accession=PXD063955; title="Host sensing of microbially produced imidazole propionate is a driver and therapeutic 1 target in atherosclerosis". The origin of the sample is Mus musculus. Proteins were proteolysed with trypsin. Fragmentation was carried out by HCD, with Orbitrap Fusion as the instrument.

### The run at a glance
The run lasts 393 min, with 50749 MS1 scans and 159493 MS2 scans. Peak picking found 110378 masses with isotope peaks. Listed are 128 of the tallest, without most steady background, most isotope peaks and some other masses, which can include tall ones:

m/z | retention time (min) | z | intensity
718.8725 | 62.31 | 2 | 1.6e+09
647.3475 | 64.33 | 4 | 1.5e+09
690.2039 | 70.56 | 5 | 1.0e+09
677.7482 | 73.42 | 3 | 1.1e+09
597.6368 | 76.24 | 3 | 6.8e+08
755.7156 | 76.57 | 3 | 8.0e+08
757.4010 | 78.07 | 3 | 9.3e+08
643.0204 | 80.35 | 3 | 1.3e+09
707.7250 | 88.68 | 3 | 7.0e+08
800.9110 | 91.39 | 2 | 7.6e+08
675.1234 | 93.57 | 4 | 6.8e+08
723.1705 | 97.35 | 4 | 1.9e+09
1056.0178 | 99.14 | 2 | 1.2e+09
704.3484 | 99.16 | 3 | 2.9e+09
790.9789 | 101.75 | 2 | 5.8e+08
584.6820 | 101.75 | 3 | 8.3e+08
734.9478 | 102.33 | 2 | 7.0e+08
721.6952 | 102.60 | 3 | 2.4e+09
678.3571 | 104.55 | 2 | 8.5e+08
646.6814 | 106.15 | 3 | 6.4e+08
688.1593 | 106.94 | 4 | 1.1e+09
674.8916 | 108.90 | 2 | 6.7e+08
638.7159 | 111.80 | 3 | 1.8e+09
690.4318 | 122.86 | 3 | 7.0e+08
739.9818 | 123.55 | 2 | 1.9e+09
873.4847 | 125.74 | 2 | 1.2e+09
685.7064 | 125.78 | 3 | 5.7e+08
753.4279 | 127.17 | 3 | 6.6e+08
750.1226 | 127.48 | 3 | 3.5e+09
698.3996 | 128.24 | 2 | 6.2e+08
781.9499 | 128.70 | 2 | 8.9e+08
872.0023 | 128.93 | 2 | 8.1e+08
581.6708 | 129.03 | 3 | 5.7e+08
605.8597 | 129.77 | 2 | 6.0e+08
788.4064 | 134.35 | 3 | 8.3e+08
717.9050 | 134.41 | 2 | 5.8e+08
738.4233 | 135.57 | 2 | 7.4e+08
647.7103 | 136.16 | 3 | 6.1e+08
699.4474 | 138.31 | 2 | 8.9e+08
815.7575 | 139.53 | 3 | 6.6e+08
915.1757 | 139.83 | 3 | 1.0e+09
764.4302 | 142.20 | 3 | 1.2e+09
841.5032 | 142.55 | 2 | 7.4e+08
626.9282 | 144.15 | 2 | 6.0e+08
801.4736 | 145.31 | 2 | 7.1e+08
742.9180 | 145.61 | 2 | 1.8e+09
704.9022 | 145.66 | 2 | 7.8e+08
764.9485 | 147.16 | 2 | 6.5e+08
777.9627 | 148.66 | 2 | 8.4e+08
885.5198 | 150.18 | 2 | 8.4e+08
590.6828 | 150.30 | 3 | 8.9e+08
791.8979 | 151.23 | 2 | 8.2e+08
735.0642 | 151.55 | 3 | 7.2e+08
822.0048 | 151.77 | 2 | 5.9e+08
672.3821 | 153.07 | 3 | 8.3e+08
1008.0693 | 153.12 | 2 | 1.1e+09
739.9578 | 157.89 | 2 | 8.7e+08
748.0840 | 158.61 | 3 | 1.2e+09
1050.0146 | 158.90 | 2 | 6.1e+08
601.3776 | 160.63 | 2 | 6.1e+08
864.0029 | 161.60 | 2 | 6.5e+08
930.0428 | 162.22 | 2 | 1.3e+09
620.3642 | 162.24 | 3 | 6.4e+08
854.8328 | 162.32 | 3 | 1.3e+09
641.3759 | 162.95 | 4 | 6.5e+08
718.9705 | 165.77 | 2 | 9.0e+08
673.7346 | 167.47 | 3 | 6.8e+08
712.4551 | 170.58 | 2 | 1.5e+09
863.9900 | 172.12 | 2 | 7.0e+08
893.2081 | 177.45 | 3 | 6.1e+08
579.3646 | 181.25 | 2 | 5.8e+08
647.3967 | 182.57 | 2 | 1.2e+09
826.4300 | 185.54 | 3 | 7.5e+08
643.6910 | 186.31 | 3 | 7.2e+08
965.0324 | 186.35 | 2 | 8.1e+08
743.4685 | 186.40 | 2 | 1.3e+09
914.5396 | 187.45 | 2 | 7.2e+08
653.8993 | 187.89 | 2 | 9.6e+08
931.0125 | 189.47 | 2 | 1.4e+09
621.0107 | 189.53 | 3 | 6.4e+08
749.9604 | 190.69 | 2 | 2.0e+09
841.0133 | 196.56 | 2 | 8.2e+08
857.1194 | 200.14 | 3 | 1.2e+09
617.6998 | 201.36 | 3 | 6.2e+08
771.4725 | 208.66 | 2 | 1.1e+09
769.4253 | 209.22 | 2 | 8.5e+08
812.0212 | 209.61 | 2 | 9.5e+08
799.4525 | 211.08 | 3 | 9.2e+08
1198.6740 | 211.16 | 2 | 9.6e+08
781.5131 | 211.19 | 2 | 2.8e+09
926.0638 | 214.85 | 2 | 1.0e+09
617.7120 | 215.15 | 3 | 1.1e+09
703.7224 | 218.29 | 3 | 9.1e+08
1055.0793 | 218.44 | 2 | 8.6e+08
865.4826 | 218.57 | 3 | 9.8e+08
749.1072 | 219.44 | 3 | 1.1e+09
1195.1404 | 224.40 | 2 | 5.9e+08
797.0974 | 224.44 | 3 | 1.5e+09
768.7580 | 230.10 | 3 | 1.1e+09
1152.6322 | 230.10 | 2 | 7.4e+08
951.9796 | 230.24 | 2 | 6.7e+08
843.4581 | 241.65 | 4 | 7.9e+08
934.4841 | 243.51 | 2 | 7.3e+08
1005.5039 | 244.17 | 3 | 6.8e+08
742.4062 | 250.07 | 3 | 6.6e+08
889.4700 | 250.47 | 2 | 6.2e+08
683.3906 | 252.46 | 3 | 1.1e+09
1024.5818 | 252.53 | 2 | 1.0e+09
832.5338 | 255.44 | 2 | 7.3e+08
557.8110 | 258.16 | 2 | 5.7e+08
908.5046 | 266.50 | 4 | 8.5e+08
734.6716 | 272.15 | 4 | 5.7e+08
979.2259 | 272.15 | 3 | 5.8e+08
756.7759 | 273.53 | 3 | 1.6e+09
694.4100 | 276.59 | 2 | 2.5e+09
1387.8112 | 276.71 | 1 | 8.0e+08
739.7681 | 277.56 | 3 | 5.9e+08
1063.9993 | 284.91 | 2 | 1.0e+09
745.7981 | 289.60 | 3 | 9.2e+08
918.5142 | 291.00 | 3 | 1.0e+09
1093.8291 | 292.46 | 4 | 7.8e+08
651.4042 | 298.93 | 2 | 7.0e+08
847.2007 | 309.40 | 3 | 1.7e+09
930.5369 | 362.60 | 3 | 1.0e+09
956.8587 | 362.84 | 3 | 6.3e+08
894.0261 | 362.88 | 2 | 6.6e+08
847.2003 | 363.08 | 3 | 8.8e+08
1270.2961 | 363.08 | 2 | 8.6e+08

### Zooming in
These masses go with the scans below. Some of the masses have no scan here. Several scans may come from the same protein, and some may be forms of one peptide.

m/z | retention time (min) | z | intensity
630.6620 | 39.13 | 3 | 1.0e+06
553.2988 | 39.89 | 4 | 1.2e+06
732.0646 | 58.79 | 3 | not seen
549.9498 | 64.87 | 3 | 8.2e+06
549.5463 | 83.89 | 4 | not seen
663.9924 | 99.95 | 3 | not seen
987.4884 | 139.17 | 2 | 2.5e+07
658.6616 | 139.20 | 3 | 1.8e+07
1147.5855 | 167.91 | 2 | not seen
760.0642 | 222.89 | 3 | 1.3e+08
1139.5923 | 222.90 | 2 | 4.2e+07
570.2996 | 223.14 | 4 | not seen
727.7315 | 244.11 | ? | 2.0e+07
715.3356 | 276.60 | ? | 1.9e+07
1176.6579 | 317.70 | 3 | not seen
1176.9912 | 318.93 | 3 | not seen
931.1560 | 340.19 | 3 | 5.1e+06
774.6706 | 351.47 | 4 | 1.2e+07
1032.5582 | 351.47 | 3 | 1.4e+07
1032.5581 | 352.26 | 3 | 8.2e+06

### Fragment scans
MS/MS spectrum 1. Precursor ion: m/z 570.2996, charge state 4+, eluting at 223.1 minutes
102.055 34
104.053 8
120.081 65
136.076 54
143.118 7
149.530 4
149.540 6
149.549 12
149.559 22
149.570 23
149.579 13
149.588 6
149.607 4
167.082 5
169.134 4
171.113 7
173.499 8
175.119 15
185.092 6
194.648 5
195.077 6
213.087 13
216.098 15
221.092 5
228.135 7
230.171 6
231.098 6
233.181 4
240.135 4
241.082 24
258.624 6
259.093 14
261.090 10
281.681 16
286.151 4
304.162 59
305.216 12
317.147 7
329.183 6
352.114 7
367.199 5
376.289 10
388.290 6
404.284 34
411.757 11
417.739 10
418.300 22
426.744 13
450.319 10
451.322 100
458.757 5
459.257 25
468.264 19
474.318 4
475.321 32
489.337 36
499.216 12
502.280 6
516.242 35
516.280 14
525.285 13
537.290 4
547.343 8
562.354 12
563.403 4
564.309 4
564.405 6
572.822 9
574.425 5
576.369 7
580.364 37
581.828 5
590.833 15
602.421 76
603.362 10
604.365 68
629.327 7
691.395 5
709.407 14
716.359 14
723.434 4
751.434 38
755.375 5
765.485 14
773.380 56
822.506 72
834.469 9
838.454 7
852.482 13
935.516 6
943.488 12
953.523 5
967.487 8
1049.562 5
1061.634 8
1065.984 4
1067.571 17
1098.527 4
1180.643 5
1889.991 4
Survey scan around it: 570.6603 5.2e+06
Peak identities: 451.32 (y1), 580.36 (y2), 709.41 (y3), 838.45 (y4), 967.49 (y5), 1098.53 (y6), 404.28 (b1), 475.32 (b2), 604.37 (b3), 751.43 (b4), 852.48 (b5), 953.52 (b6), 1067.57 (b7), 562.35 (y2-H2O), 281.68 (y2-H2O++), 691.40 (y3-H2O), 755.38 (y10-H2O++), 834.47 (b5-H2O), 935.52 (b6-H2O), 1049.56 (b7-H2O), 376.29 (a1), 576.37 (a3), 723.43 (a4), 317.15 (int. TTN), 329.18 (int. TNL), 102.06 (immonium E), 104.05 (immonium M), 120.08 (immonium F), 305.22 (tag ion)
Match: [TMTpro]-VAEFTTNLMEEEEK[TMTpro]
Probability correct: 99%
From: Myosin-9 (Myh9, Q8VDD5)
Probable second peptide in the scan: [TMTpro]-LALYGLGSIPDER, charge 3, m/z 569.99; its peaks: 175.12 (y1), 304.16 (y2), 489.34 (b2), 516.24 (y4), 602.42 (b3), 629.33 (y5), 716.36 (y6), 765.49 (b4), 773.38 (y7), 822.51 (b5), 943.49 (y9)

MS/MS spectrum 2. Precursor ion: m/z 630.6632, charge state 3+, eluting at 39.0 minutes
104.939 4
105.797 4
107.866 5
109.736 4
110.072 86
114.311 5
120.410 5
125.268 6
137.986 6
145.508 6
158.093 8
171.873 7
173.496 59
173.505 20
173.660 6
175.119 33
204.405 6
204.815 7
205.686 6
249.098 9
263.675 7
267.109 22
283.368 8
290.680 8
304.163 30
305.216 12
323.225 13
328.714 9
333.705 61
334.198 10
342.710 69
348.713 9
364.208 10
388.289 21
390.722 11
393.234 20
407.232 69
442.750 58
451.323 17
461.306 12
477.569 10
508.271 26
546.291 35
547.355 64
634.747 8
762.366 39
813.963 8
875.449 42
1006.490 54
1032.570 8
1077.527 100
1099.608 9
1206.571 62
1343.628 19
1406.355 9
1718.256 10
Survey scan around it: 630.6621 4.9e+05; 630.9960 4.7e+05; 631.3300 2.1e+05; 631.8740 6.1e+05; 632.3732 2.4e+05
Peak identities: 175.12 (y1), 304.16 (y2), 546.29 (y4), 762.37 (y6), 875.45 (y7), 1006.49 (y8), 1077.53 (y9), 1206.57 (y10), 1343.63 (y11), 547.36 (b2), 342.71 (b3++), 407.23 (b4++), 442.75 (b5++), 508.27 (b6++), 158.09 (y1-NH3), 333.71 (b3-H2O++), 334.20 (b3-NH3++), 249.10 (int. HE-H2O), 267.11 (int. HE), 110.07 (immonium H), 305.22 (tag ion)
Match: NK[TMTpro]HEAMITDLEER
Probability correct: 99%
From: Myosin-9 (Myh9, Q8VDD5)

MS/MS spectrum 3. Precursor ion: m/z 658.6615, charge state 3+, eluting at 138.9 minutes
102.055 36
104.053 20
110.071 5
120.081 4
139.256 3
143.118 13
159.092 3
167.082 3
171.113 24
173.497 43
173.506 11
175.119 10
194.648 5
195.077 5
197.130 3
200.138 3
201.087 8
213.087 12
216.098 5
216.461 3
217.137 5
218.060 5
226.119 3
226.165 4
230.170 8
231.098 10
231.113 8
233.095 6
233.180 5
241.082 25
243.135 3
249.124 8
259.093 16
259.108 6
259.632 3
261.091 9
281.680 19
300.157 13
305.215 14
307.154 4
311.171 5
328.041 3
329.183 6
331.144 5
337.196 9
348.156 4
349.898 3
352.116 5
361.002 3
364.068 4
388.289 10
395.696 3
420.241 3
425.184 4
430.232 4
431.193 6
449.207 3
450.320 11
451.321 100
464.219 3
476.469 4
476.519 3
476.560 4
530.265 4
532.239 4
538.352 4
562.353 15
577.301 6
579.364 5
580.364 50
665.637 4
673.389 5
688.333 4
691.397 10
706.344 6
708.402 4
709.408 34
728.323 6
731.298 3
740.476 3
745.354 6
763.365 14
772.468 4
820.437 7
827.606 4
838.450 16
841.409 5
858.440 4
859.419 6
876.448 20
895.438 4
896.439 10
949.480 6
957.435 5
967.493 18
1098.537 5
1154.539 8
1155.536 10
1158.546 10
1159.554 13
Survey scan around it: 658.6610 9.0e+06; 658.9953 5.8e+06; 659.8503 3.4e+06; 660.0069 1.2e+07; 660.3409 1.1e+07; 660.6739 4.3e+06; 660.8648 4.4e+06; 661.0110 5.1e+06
Against scan 1, the neutral mass is about 304.21 Da lighter. Shared peaks include that scan's y1, y2, y3, y4, y5 and y6. Shifted by that mass: that scan's b2 to 171.11, b3 to 300.16, b7 to 763.37.
Peak identities: 451.32 (y1), 226.17 (y1++), 580.36 (y2), 709.41 (y3), 838.45 (y4), 967.49 (y5), 1098.54 (y6), 171.11 (b2), 300.16 (b3), 763.37 (b7), 876.45 (b8), 562.35 (y2-H2O), 281.68 (y2-H2O++), 691.40 (y3-H2O), 820.44 (y4-H2O), 949.48 (y5-H2O), 530.27 (b5-H2O), 745.35 (b7-H2O), 858.44 (b8-H2O), 859.42 (b8-NH3), 143.12 (a2), 201.09 (int. AE), 216.10 (int. TN), 231.10 (int. EE-CO), 231.11 (int. FT-H2O), 233.10 (int. ME-CO), 241.08 (int. EE-H2O), 249.12 (int. FT), 259.09 (int. EE), 261.09 (int. ME), 311.17 (int. TNL-H2O), 329.18 (int. TNL), 348.16 (int. AEF), 430.23 (int. TTNL), 449.21 (int. AEFT), 102.06 (immonium E), 104.05 (immonium M), 120.08 (immonium F), 305.22 (tag ion)
Match: VAEFTTNLMEEEEK[TMTpro]
Probability correct: 99%
From: Myosin-9 (Myh9, Q8VDD5)

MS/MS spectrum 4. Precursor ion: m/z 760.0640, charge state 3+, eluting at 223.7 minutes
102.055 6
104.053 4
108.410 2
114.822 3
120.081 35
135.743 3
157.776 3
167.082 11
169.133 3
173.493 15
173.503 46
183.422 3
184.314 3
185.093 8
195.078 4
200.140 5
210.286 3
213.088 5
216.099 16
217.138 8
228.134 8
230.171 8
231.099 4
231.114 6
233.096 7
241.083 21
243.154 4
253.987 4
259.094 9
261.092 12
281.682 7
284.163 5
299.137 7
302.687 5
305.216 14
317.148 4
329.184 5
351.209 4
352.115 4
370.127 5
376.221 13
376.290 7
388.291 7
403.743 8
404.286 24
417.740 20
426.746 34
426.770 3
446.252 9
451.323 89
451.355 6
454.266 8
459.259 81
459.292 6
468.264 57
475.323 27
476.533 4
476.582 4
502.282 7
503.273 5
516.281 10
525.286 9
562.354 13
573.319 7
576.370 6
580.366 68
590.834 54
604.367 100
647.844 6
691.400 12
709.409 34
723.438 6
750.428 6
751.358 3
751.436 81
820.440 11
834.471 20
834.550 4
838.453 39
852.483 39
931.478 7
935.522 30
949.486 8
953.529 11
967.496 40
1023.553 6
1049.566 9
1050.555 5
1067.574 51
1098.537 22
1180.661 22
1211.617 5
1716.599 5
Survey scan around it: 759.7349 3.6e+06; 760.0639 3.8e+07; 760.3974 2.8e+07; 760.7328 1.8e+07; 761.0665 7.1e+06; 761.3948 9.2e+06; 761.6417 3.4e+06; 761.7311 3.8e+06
Same neutral mass as scan 1, at another charge. The peaks in common include that scan's b6, b7, y1, y2, y3, y4, y5 and y6.
Peak identities: 451.32 (y1), 580.37 (y2), 709.41 (y3), 838.45 (y4), 967.50 (y5), 1098.54 (y6), 1211.62 (y7), 404.29 (b1), 475.32 (b2), 604.37 (b3), 751.44 (b4), 852.48 (b5), 953.53 (b6), 1067.57 (b7), 1180.66 (b8), 562.35 (y2-H2O), 281.68 (y2-H2O++), 691.40 (y3-H2O), 820.44 (y4-H2O), 949.49 (y5-H2O), 834.47 (b5-H2O), 935.52 (b6-H2O), 1049.57 (b7-H2O), 1050.56 (b7-NH3), 376.29 (a1), 576.37 (a3), 723.44 (a4), 200.14 (int. NL-CO), 216.10 (int. TN), 228.13 (int. NL), 231.10 (int. EE-CO), 233.10 (int. ME-CO), 241.08 (int. EE-H2O), 259.09 (int. EE), 261.09 (int. ME), 299.14 (int. TTN-H2O), 317.15 (int. TTN), 329.18 (int. TNL), 102.06 (immonium E), 104.05 (immonium M), 120.08 (immonium F), 305.22 (tag ion)
Match: [TMTpro]-VAEFTTNLMEEEEK[TMTpro]
Probability correct: 99%
From: Myosin-9 (Myh9, Q8VDD5)

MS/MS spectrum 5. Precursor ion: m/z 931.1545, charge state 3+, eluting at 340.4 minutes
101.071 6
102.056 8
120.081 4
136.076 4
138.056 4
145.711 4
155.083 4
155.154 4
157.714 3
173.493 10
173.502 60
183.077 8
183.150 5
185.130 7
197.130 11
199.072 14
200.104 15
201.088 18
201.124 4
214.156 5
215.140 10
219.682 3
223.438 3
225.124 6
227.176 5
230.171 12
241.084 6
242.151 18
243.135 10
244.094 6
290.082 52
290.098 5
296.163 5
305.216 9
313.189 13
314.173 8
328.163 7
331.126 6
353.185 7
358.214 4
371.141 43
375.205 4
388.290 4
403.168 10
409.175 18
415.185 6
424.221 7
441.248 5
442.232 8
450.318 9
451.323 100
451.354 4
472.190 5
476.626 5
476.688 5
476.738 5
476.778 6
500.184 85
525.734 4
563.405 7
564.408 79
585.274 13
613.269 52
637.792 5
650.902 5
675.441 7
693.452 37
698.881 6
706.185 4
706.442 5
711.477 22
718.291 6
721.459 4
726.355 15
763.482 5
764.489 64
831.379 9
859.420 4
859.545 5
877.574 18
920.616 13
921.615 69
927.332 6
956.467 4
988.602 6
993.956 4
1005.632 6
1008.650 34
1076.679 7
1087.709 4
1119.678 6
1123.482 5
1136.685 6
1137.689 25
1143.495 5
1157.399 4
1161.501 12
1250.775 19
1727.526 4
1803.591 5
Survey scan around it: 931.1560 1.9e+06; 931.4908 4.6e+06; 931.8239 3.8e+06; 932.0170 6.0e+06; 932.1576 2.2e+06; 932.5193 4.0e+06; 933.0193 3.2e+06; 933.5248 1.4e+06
Peak identities: 451.32 (y1), 564.41 (y2), 693.45 (y3), 764.49 (y4), 877.57 (y5), 1005.63 (y6), 1076.68 (y7), 243.14 (b2), 415.19 (b4), 718.29 (b7), 831.38 (b8), 1161.50 (b11), 675.44 (y3-H2O), 988.60 (y6-NH3), 650.90 (y9-NH3++), 225.12 (b2-H2O), 1143.50 (b11-H2O), 215.14 (a2), 296.16 (int. IAE-H2O), 313.19 (int. QIA), 314.17 (int. IAE), 328.16 (int. QAQ), 331.13 (int. SDQ), 441.25 (int. LQAQ), 442.23 (int. QIAE), 101.07 (immonium Q), 102.06 (immonium E), 305.22 (tag ion)
Match: LEGDSTDLSDQIAELQAQIAELK[TMTpro]
Probability correct: 99%
From: Myosin-9 (Myh9, Q8VDD5)

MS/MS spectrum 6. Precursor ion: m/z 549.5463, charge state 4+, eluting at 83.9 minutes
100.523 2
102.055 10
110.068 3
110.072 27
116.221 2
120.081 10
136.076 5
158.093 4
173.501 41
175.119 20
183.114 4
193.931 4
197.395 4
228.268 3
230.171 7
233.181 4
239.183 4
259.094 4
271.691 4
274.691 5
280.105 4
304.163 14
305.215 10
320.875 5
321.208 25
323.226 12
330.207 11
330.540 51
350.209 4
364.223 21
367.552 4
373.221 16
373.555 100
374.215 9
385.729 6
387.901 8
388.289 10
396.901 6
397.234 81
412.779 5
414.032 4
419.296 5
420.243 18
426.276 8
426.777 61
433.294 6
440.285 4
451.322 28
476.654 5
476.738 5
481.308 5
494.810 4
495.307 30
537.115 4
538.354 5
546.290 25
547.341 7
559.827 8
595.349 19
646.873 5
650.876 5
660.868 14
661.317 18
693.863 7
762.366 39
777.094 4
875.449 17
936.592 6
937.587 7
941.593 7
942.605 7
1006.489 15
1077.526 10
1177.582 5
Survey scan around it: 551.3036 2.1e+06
Compared with scan 2, this peptide measures about 305.19 Da heavier. Recurring here: scan 2's y1, y2, y4, y6, y7, y8 and y9. Moved by the same mass, divided by the ion's charge: that scan's b3++ to 495.31, b4++ to 559.83, b5++ to 595.35, b6++ to 660.87.
Peak identities: 175.12 (y1), 304.16 (y2), 546.29 (y4), 661.32 (y5), 762.37 (y6), 875.45 (y7), 1006.49 (y8), 1077.53 (y9), 420.24 (b1), 426.78 (b2++), 495.31 (b3++), 330.54 (b3+++), 559.83 (b4++), 373.56 (b4+++), 595.35 (b5++), 397.23 (b5+++), 660.87 (b6++), 158.09 (y1-NH3), 259.09 (int. EE), 102.06 (immonium E), 110.07 (immonium H), 305.22 (tag ion)
Match: [TMTpro]-N[Deamidated]K[TMTpro]HEAMITDLEER
Probability correct: 99%
From: Myosin-9 (Myh9, Q8VDD5)

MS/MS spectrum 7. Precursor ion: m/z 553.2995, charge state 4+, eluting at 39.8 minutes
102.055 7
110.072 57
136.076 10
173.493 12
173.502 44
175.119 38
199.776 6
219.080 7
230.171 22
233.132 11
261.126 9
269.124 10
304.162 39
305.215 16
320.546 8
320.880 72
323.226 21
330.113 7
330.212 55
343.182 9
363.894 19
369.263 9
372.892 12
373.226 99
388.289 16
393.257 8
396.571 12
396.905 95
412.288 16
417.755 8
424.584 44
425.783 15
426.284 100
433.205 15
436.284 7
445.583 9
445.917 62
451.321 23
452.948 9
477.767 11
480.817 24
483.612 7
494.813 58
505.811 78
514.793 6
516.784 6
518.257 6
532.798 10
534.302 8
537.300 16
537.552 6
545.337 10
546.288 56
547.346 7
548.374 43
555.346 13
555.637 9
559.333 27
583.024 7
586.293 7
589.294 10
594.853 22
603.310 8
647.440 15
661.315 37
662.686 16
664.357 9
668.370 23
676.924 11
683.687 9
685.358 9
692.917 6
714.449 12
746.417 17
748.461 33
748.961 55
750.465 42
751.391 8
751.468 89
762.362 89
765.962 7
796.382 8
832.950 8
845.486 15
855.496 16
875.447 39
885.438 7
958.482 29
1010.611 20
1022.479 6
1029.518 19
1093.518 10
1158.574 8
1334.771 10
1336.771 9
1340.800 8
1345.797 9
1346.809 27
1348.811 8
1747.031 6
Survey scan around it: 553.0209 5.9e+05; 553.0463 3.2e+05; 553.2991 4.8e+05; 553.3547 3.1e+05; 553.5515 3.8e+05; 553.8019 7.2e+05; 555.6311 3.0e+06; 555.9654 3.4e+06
Against scan 2, the neutral mass is about 320.20 Da heavier. The peaks in common include scan 2's y1, y2, y4, y6 and y7. Moved by the same mass, divided by the ion's charge: that scan's b6++ to 668.37.
Peak identities: 175.12 (y1), 304.16 (y2), 433.21 (y3), 546.29 (y4), 661.32 (y5), 762.36 (y6), 875.45 (y7), 1022.48 (y8), 1093.52 (y9), 426.28 (b2++), 494.81 (b3++), 330.21 (b3+++), 559.33 (b4++), 373.23 (b4+++), 594.85 (b5++), 396.91 (b5+++), 668.37 (b6++), 445.92 (b6+++), 483.61 (b7+++), 832.95 (b9++), 555.64 (b9+++), 958.48 (y8-CH4SO), 1029.52 (y9-CH4SO), 537.30 (p-CH4SO++++), 219.08 (int. AM[Oxidation]), 233.13 (int. M[Oxidation]I-CO), 261.13 (int. M[Oxidation]I), 102.06 (immonium E), 110.07 (immonium H), 305.22 (tag ion), 537.55 (p-CH4SO++++ 13C)
Match: [TMTpro]-NK[TMTpro]HEAM[Oxidation]ITDLEER
Probability correct: 99%
From: Myosin-9 (Myh9, Q8VDD5)

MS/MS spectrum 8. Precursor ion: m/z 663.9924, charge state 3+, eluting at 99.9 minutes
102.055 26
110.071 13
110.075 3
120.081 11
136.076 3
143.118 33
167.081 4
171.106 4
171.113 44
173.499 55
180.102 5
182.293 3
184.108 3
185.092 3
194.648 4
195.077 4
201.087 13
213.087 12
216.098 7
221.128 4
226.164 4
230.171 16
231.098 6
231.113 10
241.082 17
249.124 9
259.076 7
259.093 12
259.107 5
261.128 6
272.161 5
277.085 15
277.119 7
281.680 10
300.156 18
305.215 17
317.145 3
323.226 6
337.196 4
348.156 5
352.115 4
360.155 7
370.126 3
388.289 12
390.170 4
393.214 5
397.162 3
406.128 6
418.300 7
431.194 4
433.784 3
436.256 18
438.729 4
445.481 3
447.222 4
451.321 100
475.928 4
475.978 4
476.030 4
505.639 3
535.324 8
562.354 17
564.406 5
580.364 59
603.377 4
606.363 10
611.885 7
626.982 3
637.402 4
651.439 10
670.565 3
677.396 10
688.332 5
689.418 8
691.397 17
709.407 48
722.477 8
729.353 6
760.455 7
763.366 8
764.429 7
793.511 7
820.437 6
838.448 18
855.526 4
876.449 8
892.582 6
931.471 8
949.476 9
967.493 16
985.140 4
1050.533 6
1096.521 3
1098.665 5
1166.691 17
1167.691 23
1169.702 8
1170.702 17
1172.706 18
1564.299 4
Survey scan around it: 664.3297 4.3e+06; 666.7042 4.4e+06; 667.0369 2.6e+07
Against scan 3, the neutral mass is about 15.99 Da heavier. Shared peaks include that scan's b7, b8, y1, y1++, y2, y3, y4 and y5.
Peak identities: 451.32 (y1), 226.16 (y1++), 580.36 (y2), 709.41 (y3), 838.45 (y4), 967.49 (y5), 171.11 (b2), 300.16 (b3), 447.22 (b4), 763.37 (b7), 876.45 (b8), 562.35 (y2-H2O), 281.68 (y2-H2O++), 691.40 (y3-H2O), 820.44 (y4-H2O), 949.48 (y5-H2O), 1050.53 (y6-CH4SO), 1096.52 (y6-H2O), 143.12 (a2), 272.16 (a3), 201.09 (int. AE), 216.10 (int. TN), 221.13 (int. FT-CO), 231.10 (int. EE-CO), 231.11 (int. FT-H2O), 241.08 (int. EE-H2O), 249.12 (int. FT), 259.08 (int. M[Oxidation]E-H2O), 259.09 (int. EE), 259.11 (int. EF-H2O), 261.13 (int. LM[Oxidation]), 277.09 (int. M[Oxidation]E), 277.12 (int. EF), 317.15 (int. TTN), 348.16 (int. AEF), 390.17 (int. LM[Oxidation]E), 406.13 (int. M[Oxidation]EE), 102.06 (immonium E), 120.08 (immonium F), 305.22 (tag ion)
Match: VAEFTTNLM[Oxidation]EEEEK[TMTpro]
Probability correct: 99%
From: Myosin-9 (Myh9, Q8VDD5)

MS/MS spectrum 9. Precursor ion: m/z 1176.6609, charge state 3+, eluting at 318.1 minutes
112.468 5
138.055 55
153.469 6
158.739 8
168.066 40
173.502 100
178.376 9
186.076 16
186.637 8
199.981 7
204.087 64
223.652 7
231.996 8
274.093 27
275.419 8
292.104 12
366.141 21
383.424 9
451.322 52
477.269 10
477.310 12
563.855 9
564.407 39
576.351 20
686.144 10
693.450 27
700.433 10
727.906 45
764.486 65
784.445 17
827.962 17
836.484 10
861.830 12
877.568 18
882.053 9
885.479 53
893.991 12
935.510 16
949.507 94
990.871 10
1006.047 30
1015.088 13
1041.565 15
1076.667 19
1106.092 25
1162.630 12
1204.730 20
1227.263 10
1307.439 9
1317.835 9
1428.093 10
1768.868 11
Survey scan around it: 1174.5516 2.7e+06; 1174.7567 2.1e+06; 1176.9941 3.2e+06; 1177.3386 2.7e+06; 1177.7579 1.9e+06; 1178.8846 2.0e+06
Relative to scan 5, the neutral mass is about 736.52 Da heavier. Recurring here: that scan's y1, y2, y3, y4, y5 and y7.
Peak identities: 451.32 (y1), 564.41 (y2), 693.45 (y3), 764.49 (y4), 877.57 (y5), 1076.67 (y7), 1204.73 (y8), 576.35 (b5++), 727.91 (b8++), 784.45 (b9++), 827.96 (b10++), 885.48 (b11++), 949.51 (b12++), 1006.05 (b13++), 1041.57 (b14++), 1106.09 (b15++), 1162.63 (b16++)
Match: [TMTpro]-K[TMTpro]LEGDSTDLSDQIAELQAQIAELK[TMTpro]
Probability correct: 99%
From: Myosin-9 (Myh9, Q8VDD5)

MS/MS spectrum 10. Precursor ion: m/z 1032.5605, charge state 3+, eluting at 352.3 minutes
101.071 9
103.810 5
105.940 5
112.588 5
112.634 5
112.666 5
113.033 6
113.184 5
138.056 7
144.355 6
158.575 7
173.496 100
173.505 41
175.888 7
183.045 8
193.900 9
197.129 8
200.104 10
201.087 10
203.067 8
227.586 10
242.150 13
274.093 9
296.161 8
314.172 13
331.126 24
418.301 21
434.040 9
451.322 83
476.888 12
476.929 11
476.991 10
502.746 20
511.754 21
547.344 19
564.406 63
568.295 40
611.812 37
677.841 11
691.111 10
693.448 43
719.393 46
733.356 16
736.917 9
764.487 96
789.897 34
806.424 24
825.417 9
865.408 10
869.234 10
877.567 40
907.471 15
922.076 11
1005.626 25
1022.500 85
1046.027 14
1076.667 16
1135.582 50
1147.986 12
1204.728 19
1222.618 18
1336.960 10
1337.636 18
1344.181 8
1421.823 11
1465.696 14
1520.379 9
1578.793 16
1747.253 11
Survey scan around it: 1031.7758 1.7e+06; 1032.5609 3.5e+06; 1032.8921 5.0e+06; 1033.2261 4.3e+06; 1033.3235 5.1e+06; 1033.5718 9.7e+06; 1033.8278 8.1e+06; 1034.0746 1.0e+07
Against scan 5, the neutral mass is about 304.22 Da heavier. The peaks in common include scan 5's y1, y2, y3, y4, y5, y6 and y7. Moved by the same mass: that scan's b2 to 547.34, b4 to 719.39, b7 to 1022.50, b8 to 1135.58, b11 to 1465.70.
Peak identities: 451.32 (y1), 564.41 (y2), 693.45 (y3), 764.49 (y4), 877.57 (y5), 1005.63 (y6), 1076.67 (y7), 1204.73 (y8), 418.30 (b1), 547.34 (b2), 719.39 (b4), 806.42 (b5), 907.47 (b6), 1022.50 (b7), 1135.58 (b8), 1222.62 (b9), 1337.64 (b10), 1465.70 (b11), 1578.79 (b12), 200.10 (int. QA), 201.09 (int. AE), 203.07 (int. DS), 242.15 (int. QI), 296.16 (int. IAE-H2O), 314.17 (int. IAE), 331.13 (int. SDQ), 101.07 (immonium Q)
Match: [TMTpro]-LEGDSTDLSDQIAELQAQIAELK[TMTpro]
Probability correct: 99%
From: Myosin-9 (Myh9, Q8VDD5)

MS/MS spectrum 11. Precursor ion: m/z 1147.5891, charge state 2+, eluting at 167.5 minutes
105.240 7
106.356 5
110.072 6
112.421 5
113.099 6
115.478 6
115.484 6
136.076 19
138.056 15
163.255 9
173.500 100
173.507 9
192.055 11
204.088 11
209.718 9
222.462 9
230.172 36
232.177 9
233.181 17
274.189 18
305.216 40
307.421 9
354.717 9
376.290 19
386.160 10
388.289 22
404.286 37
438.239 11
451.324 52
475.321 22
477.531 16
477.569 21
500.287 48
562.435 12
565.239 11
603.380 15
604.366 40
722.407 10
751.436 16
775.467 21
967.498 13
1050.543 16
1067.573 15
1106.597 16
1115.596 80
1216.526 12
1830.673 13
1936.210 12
Relative to scan 8, the neutral mass is about 304.21 Da heavier. Recurring here: that scan's y1 and y5. Shifted by that mass: scan 8's b2 to 475.32, b3 to 604.37, b4 to 751.44, b7 to 1067.57.
Peak identities: 451.32 (y1), 967.50 (y5), 404.29 (b1), 475.32 (b2), 604.37 (b3), 751.44 (b4), 1067.57 (b7), 1050.54 (b7-NH3), 376.29 (a1), 1115.60 (p-CH4SO++), 305.22 (tag ion)
Match: [TMTpro]-VAEFTTNLM[Oxidation]EEEEK[TMTpro]
Probability correct: 99%
From: Myosin-9 (Myh9, Q8VDD5)

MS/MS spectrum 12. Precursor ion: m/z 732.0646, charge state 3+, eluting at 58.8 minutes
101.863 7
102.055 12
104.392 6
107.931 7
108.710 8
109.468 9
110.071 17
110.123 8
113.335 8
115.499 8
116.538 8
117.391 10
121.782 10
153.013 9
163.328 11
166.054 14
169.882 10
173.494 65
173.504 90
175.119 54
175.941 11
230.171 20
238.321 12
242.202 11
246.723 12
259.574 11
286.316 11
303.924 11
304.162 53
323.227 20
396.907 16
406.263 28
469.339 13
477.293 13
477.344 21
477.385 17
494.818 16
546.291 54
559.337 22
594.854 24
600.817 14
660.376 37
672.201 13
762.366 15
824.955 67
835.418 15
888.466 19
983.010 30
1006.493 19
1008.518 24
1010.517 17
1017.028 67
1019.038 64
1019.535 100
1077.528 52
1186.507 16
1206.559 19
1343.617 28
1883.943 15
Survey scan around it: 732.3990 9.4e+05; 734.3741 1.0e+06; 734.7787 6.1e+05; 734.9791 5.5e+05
Relative to scan 2, this peptide measures about 304.20 Da heavier. The peaks in common include scan 2's y1, y2, y4, y6, y8, y9, y10 and y11. Moved by the same mass, divided by the ion's charge: scan 2's b3++ to 494.82, b4++ to 559.34, b5++ to 594.85, b6++ to 660.38.
Peak identities: 175.12 (y1), 304.16 (y2), 546.29 (y4), 762.37 (y6), 1006.49 (y8), 1077.53 (y9), 1206.56 (y10), 1343.62 (y11), 888.47 (y12++), 494.82 (b3++), 559.34 (b4++), 594.85 (b5++), 660.38 (b6++), 824.96 (b9++), 102.06 (immonium E), 110.07 (immonium H)
Match: [TMTpro]-NK[TMTpro]HEAMITDLEER
Probability correct: 99%
From: Myosin-9 (Myh9, Q8VDD5)

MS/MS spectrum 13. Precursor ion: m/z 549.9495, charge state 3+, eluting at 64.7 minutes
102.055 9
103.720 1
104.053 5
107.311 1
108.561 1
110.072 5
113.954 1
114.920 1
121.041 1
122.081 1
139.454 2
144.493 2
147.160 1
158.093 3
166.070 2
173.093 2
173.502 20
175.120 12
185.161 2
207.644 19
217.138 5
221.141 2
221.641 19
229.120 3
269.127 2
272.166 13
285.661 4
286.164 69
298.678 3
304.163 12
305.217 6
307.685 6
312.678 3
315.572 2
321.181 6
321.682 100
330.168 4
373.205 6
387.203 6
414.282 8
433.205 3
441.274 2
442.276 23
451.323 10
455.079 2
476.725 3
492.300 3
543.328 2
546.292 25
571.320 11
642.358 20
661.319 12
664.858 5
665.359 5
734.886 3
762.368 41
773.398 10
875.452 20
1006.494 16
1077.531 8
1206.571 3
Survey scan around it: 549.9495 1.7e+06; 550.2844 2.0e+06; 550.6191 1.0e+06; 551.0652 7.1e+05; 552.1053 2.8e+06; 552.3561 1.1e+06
Relative to scan 2, the neutral mass is about 242.14 Da lighter. Recurring here: scan 2's y1, y2, y4, y6, y7, y8, y9 and y10. Shifted by that mass, divided by the ion's charge: scan 2's b3++ to 221.64 (b1++ here), b4++ to 286.16 (b2++ here), b5++ to 321.68 (b3++ here), b6++ to 387.20 (b4++ here).
Peak identities: 175.12 (y1), 304.16 (y2), 433.21 (y3), 546.29 (y4), 661.32 (y5), 762.37 (y6), 875.45 (y7), 1006.49 (y8), 1077.53 (y9), 1206.57 (y10), 442.28 (b1), 221.64 (b1++), 571.32 (b2), 286.16 (b2++), 642.36 (b3), 321.68 (b3++), 773.40 (b4), 387.20 (b4++), 158.09 (y1-NH3), 312.68 (b3-H2O++), 414.28 (a1), 543.33 (a2), 229.12 (int. DL), 330.17 (int. ITD), 102.06 (immonium E), 104.05 (immonium M), 110.07 (immonium H), 305.22 (tag ion)
Match: [TMTpro]-HEAMITDLEER
Probability correct: 99%
From: Myosin-9 (Myh9, Q8VDD5)

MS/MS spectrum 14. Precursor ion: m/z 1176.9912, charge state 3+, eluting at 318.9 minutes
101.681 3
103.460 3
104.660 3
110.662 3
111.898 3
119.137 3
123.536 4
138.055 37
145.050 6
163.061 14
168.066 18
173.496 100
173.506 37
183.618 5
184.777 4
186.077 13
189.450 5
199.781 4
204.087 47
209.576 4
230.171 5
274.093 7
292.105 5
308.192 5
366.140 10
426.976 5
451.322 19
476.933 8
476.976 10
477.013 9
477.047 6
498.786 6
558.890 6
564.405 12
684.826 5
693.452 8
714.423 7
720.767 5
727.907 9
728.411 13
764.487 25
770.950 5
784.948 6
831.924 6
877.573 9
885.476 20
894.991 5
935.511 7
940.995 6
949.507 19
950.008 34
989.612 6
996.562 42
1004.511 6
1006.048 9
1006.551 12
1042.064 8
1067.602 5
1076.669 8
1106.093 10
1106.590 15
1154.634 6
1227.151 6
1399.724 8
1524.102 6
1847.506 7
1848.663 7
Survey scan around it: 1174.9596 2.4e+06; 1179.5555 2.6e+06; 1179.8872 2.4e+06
Peak identities: 451.32 (y1), 564.41 (y2), 693.45 (y3), 764.49 (y4), 877.57 (y5), 1076.67 (y7), 727.91 (b8++), 885.48 (b11++), 950.01 (b12++), 1006.55 (b13++), 1042.06 (b14++), 1106.59 (b15++), 1227.15 (b17++), 941.00 (b12-H2O++), 728.41 (b8++ 13C)
Match: [TMTpro]-K[TMTpro]LEGDSTDLSDQ[Deamidated]IAELQAQIAELK[TMTpro]
Probability correct: 50%
Could also be: [TMTpro]-K[TMTpro]LEGDSTDLSDQIAELQAQIAELK[TMTpro] with an M+1 precursor, 35%; [TMTpro]-K[TMTpro]LEGDSTDLSDQIAELQ[Deamidated]AQIAELK[TMTpro], 10%
From: Myosin-9 (Myh9, Q8VDD5)

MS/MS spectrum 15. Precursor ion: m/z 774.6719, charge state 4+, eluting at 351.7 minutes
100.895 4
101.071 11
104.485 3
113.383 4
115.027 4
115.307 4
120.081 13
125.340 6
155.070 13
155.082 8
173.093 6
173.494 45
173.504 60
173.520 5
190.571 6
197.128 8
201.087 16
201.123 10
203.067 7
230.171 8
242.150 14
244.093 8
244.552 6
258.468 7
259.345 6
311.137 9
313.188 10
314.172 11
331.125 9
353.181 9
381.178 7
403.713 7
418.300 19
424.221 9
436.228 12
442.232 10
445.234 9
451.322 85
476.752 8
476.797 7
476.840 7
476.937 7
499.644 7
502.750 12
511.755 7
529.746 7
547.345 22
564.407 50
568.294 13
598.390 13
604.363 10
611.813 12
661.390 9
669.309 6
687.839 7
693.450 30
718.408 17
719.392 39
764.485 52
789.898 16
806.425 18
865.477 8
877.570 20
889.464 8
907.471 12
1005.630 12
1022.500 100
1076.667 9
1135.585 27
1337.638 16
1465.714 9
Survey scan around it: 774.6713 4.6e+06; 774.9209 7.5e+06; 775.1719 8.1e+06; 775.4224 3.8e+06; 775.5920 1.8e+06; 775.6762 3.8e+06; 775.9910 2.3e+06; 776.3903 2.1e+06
Same neutral mass as scan 10, in a different charge state. Shared peaks include scan 10's b11, y1, y2, y3, y4, y5, y6 and y7.
Peak identities: 451.32 (y1), 564.41 (y2), 693.45 (y3), 764.49 (y4), 877.57 (y5), 1005.63 (y6), 1076.67 (y7), 418.30 (b1), 547.35 (b2), 604.36 (b3), 719.39 (b4), 806.43 (b5), 907.47 (b6), 1022.50 (b7), 1135.59 (b8), 1337.64 (b10), 1465.71 (b11), 889.46 (b6-H2O), 173.09 (int. AE-CO), 201.09 (int. AE), 201.12 (int. LS), 203.07 (int. DS), 242.15 (int. QI), 244.09 (int. DQ), 313.19 (int. QIA), 314.17 (int. IAE), 331.13 (int. SDQ), 442.23 (int. QIAE), 101.07 (immonium Q)
Match: [TMTpro]-LEGDSTDLSDQIAELQAQIAELK[TMTpro]
Probability correct: 99%
From: Myosin-9 (Myh9, Q8VDD5)

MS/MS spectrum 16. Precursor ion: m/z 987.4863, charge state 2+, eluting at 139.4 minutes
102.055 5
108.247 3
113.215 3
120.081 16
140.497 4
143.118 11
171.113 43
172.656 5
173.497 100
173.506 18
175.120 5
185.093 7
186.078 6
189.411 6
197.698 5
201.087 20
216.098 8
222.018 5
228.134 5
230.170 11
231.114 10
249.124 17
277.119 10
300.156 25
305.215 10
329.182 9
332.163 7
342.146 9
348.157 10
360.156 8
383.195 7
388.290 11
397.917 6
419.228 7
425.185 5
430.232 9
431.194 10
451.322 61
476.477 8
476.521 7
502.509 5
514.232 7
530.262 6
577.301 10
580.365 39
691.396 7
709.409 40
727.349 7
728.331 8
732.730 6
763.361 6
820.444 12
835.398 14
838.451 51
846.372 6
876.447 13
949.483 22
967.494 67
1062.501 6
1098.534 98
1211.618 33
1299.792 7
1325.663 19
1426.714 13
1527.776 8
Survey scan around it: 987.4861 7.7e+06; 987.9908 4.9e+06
The same neutral mass as scan 3, in a different charge state and at about the same time. Shared peaks include that scan's b7, b8, y1, y2, y3, y4, y5 and y6.
Peak identities: 451.32 (y1), 580.37 (y2), 709.41 (y3), 838.45 (y4), 967.49 (y5), 1098.53 (y6), 1211.62 (y7), 1325.66 (y8), 1426.71 (y9), 171.11 (b2), 300.16 (b3), 763.36 (b7), 876.45 (b8), 691.40 (y3-H2O), 820.44 (y4-H2O), 949.48 (y5-H2O), 530.26 (b5-H2O), 143.12 (a2), 201.09 (int. AE), 216.10 (int. TN), 228.13 (int. NL), 231.11 (int. FT-H2O), 249.12 (int. FT), 277.12 (int. EF), 329.18 (int. TNL), 348.16 (int. AEF), 430.23 (int. TTNL), 102.06 (immonium E), 120.08 (immonium F), 305.22 (tag ion)
Match: VAEFTTNLMEEEEK[TMTpro]
Probability correct: 99%
From: Myosin-9 (Myh9, Q8VDD5)

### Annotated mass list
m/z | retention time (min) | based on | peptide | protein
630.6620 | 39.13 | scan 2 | NK[TMTpro]HEAMITDLEER | Myh9
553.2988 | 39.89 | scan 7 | [TMTpro]-NK[TMTpro]HEAM[Oxidation]ITDLEER | Myh9
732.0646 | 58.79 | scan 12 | [TMTpro]-NK[TMTpro]HEAMITDLEER | Myh9
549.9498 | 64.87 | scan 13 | [TMTpro]-HEAMITDLEER | Myh9
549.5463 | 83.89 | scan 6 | [TMTpro]-N[Deamidated]K[TMTpro]HEAMITDLEER | Myh9
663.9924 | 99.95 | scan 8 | VAEFTTNLM[Oxidation]EEEEK[TMTpro] | Myh9
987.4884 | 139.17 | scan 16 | VAEFTTNLMEEEEK[TMTpro] | Myh9
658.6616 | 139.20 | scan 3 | VAEFTTNLMEEEEK[TMTpro] | Myh9
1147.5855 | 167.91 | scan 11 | [TMTpro]-VAEFTTNLM[Oxidation]EEEEK[TMTpro] | Myh9
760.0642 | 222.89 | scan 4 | [TMTpro]-VAEFTTNLMEEEEK[TMTpro] | Myh9
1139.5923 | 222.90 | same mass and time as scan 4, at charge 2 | [TMTpro]-VAEFTTNLMEEEEK[TMTpro] | Myh9
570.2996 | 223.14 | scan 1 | [TMTpro]-VAEFTTNLMEEEEK[TMTpro] | Myh9
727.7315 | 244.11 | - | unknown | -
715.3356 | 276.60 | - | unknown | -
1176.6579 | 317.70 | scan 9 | [TMTpro]-K[TMTpro]LEGDSTDLSDQIAELQAQIAELK[TMTpro] | Myh9
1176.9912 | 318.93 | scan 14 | [TMTpro]-K[TMTpro]LEGDSTDLSDQ[Deamidated]IAELQAQIAELK[TMTpro] (modification uncertain) | Myh9
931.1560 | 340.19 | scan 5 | LEGDSTDLSDQIAELQAQIAELK[TMTpro] | Myh9
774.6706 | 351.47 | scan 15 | [TMTpro]-LEGDSTDLSDQIAELQAQIAELK[TMTpro] | Myh9
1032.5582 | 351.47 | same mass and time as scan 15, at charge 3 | [TMTpro]-LEGDSTDLSDQIAELQAQIAELK[TMTpro] | Myh9
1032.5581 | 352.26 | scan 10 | [TMTpro]-LEGDSTDLSDQIAELQAQIAELK[TMTpro] | Myh9

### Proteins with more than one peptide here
- Scans 1, 2, 3, 4, 5, 6, 7, 8, 9, 10, 11, 12, 13, 14, 15 and 16: 5 peptides of Myosin-9 (Myh9, Q8VDD5). These scans cover residues 1001-1014, 1023-1035 and 1052-1075 of its 1960 residues.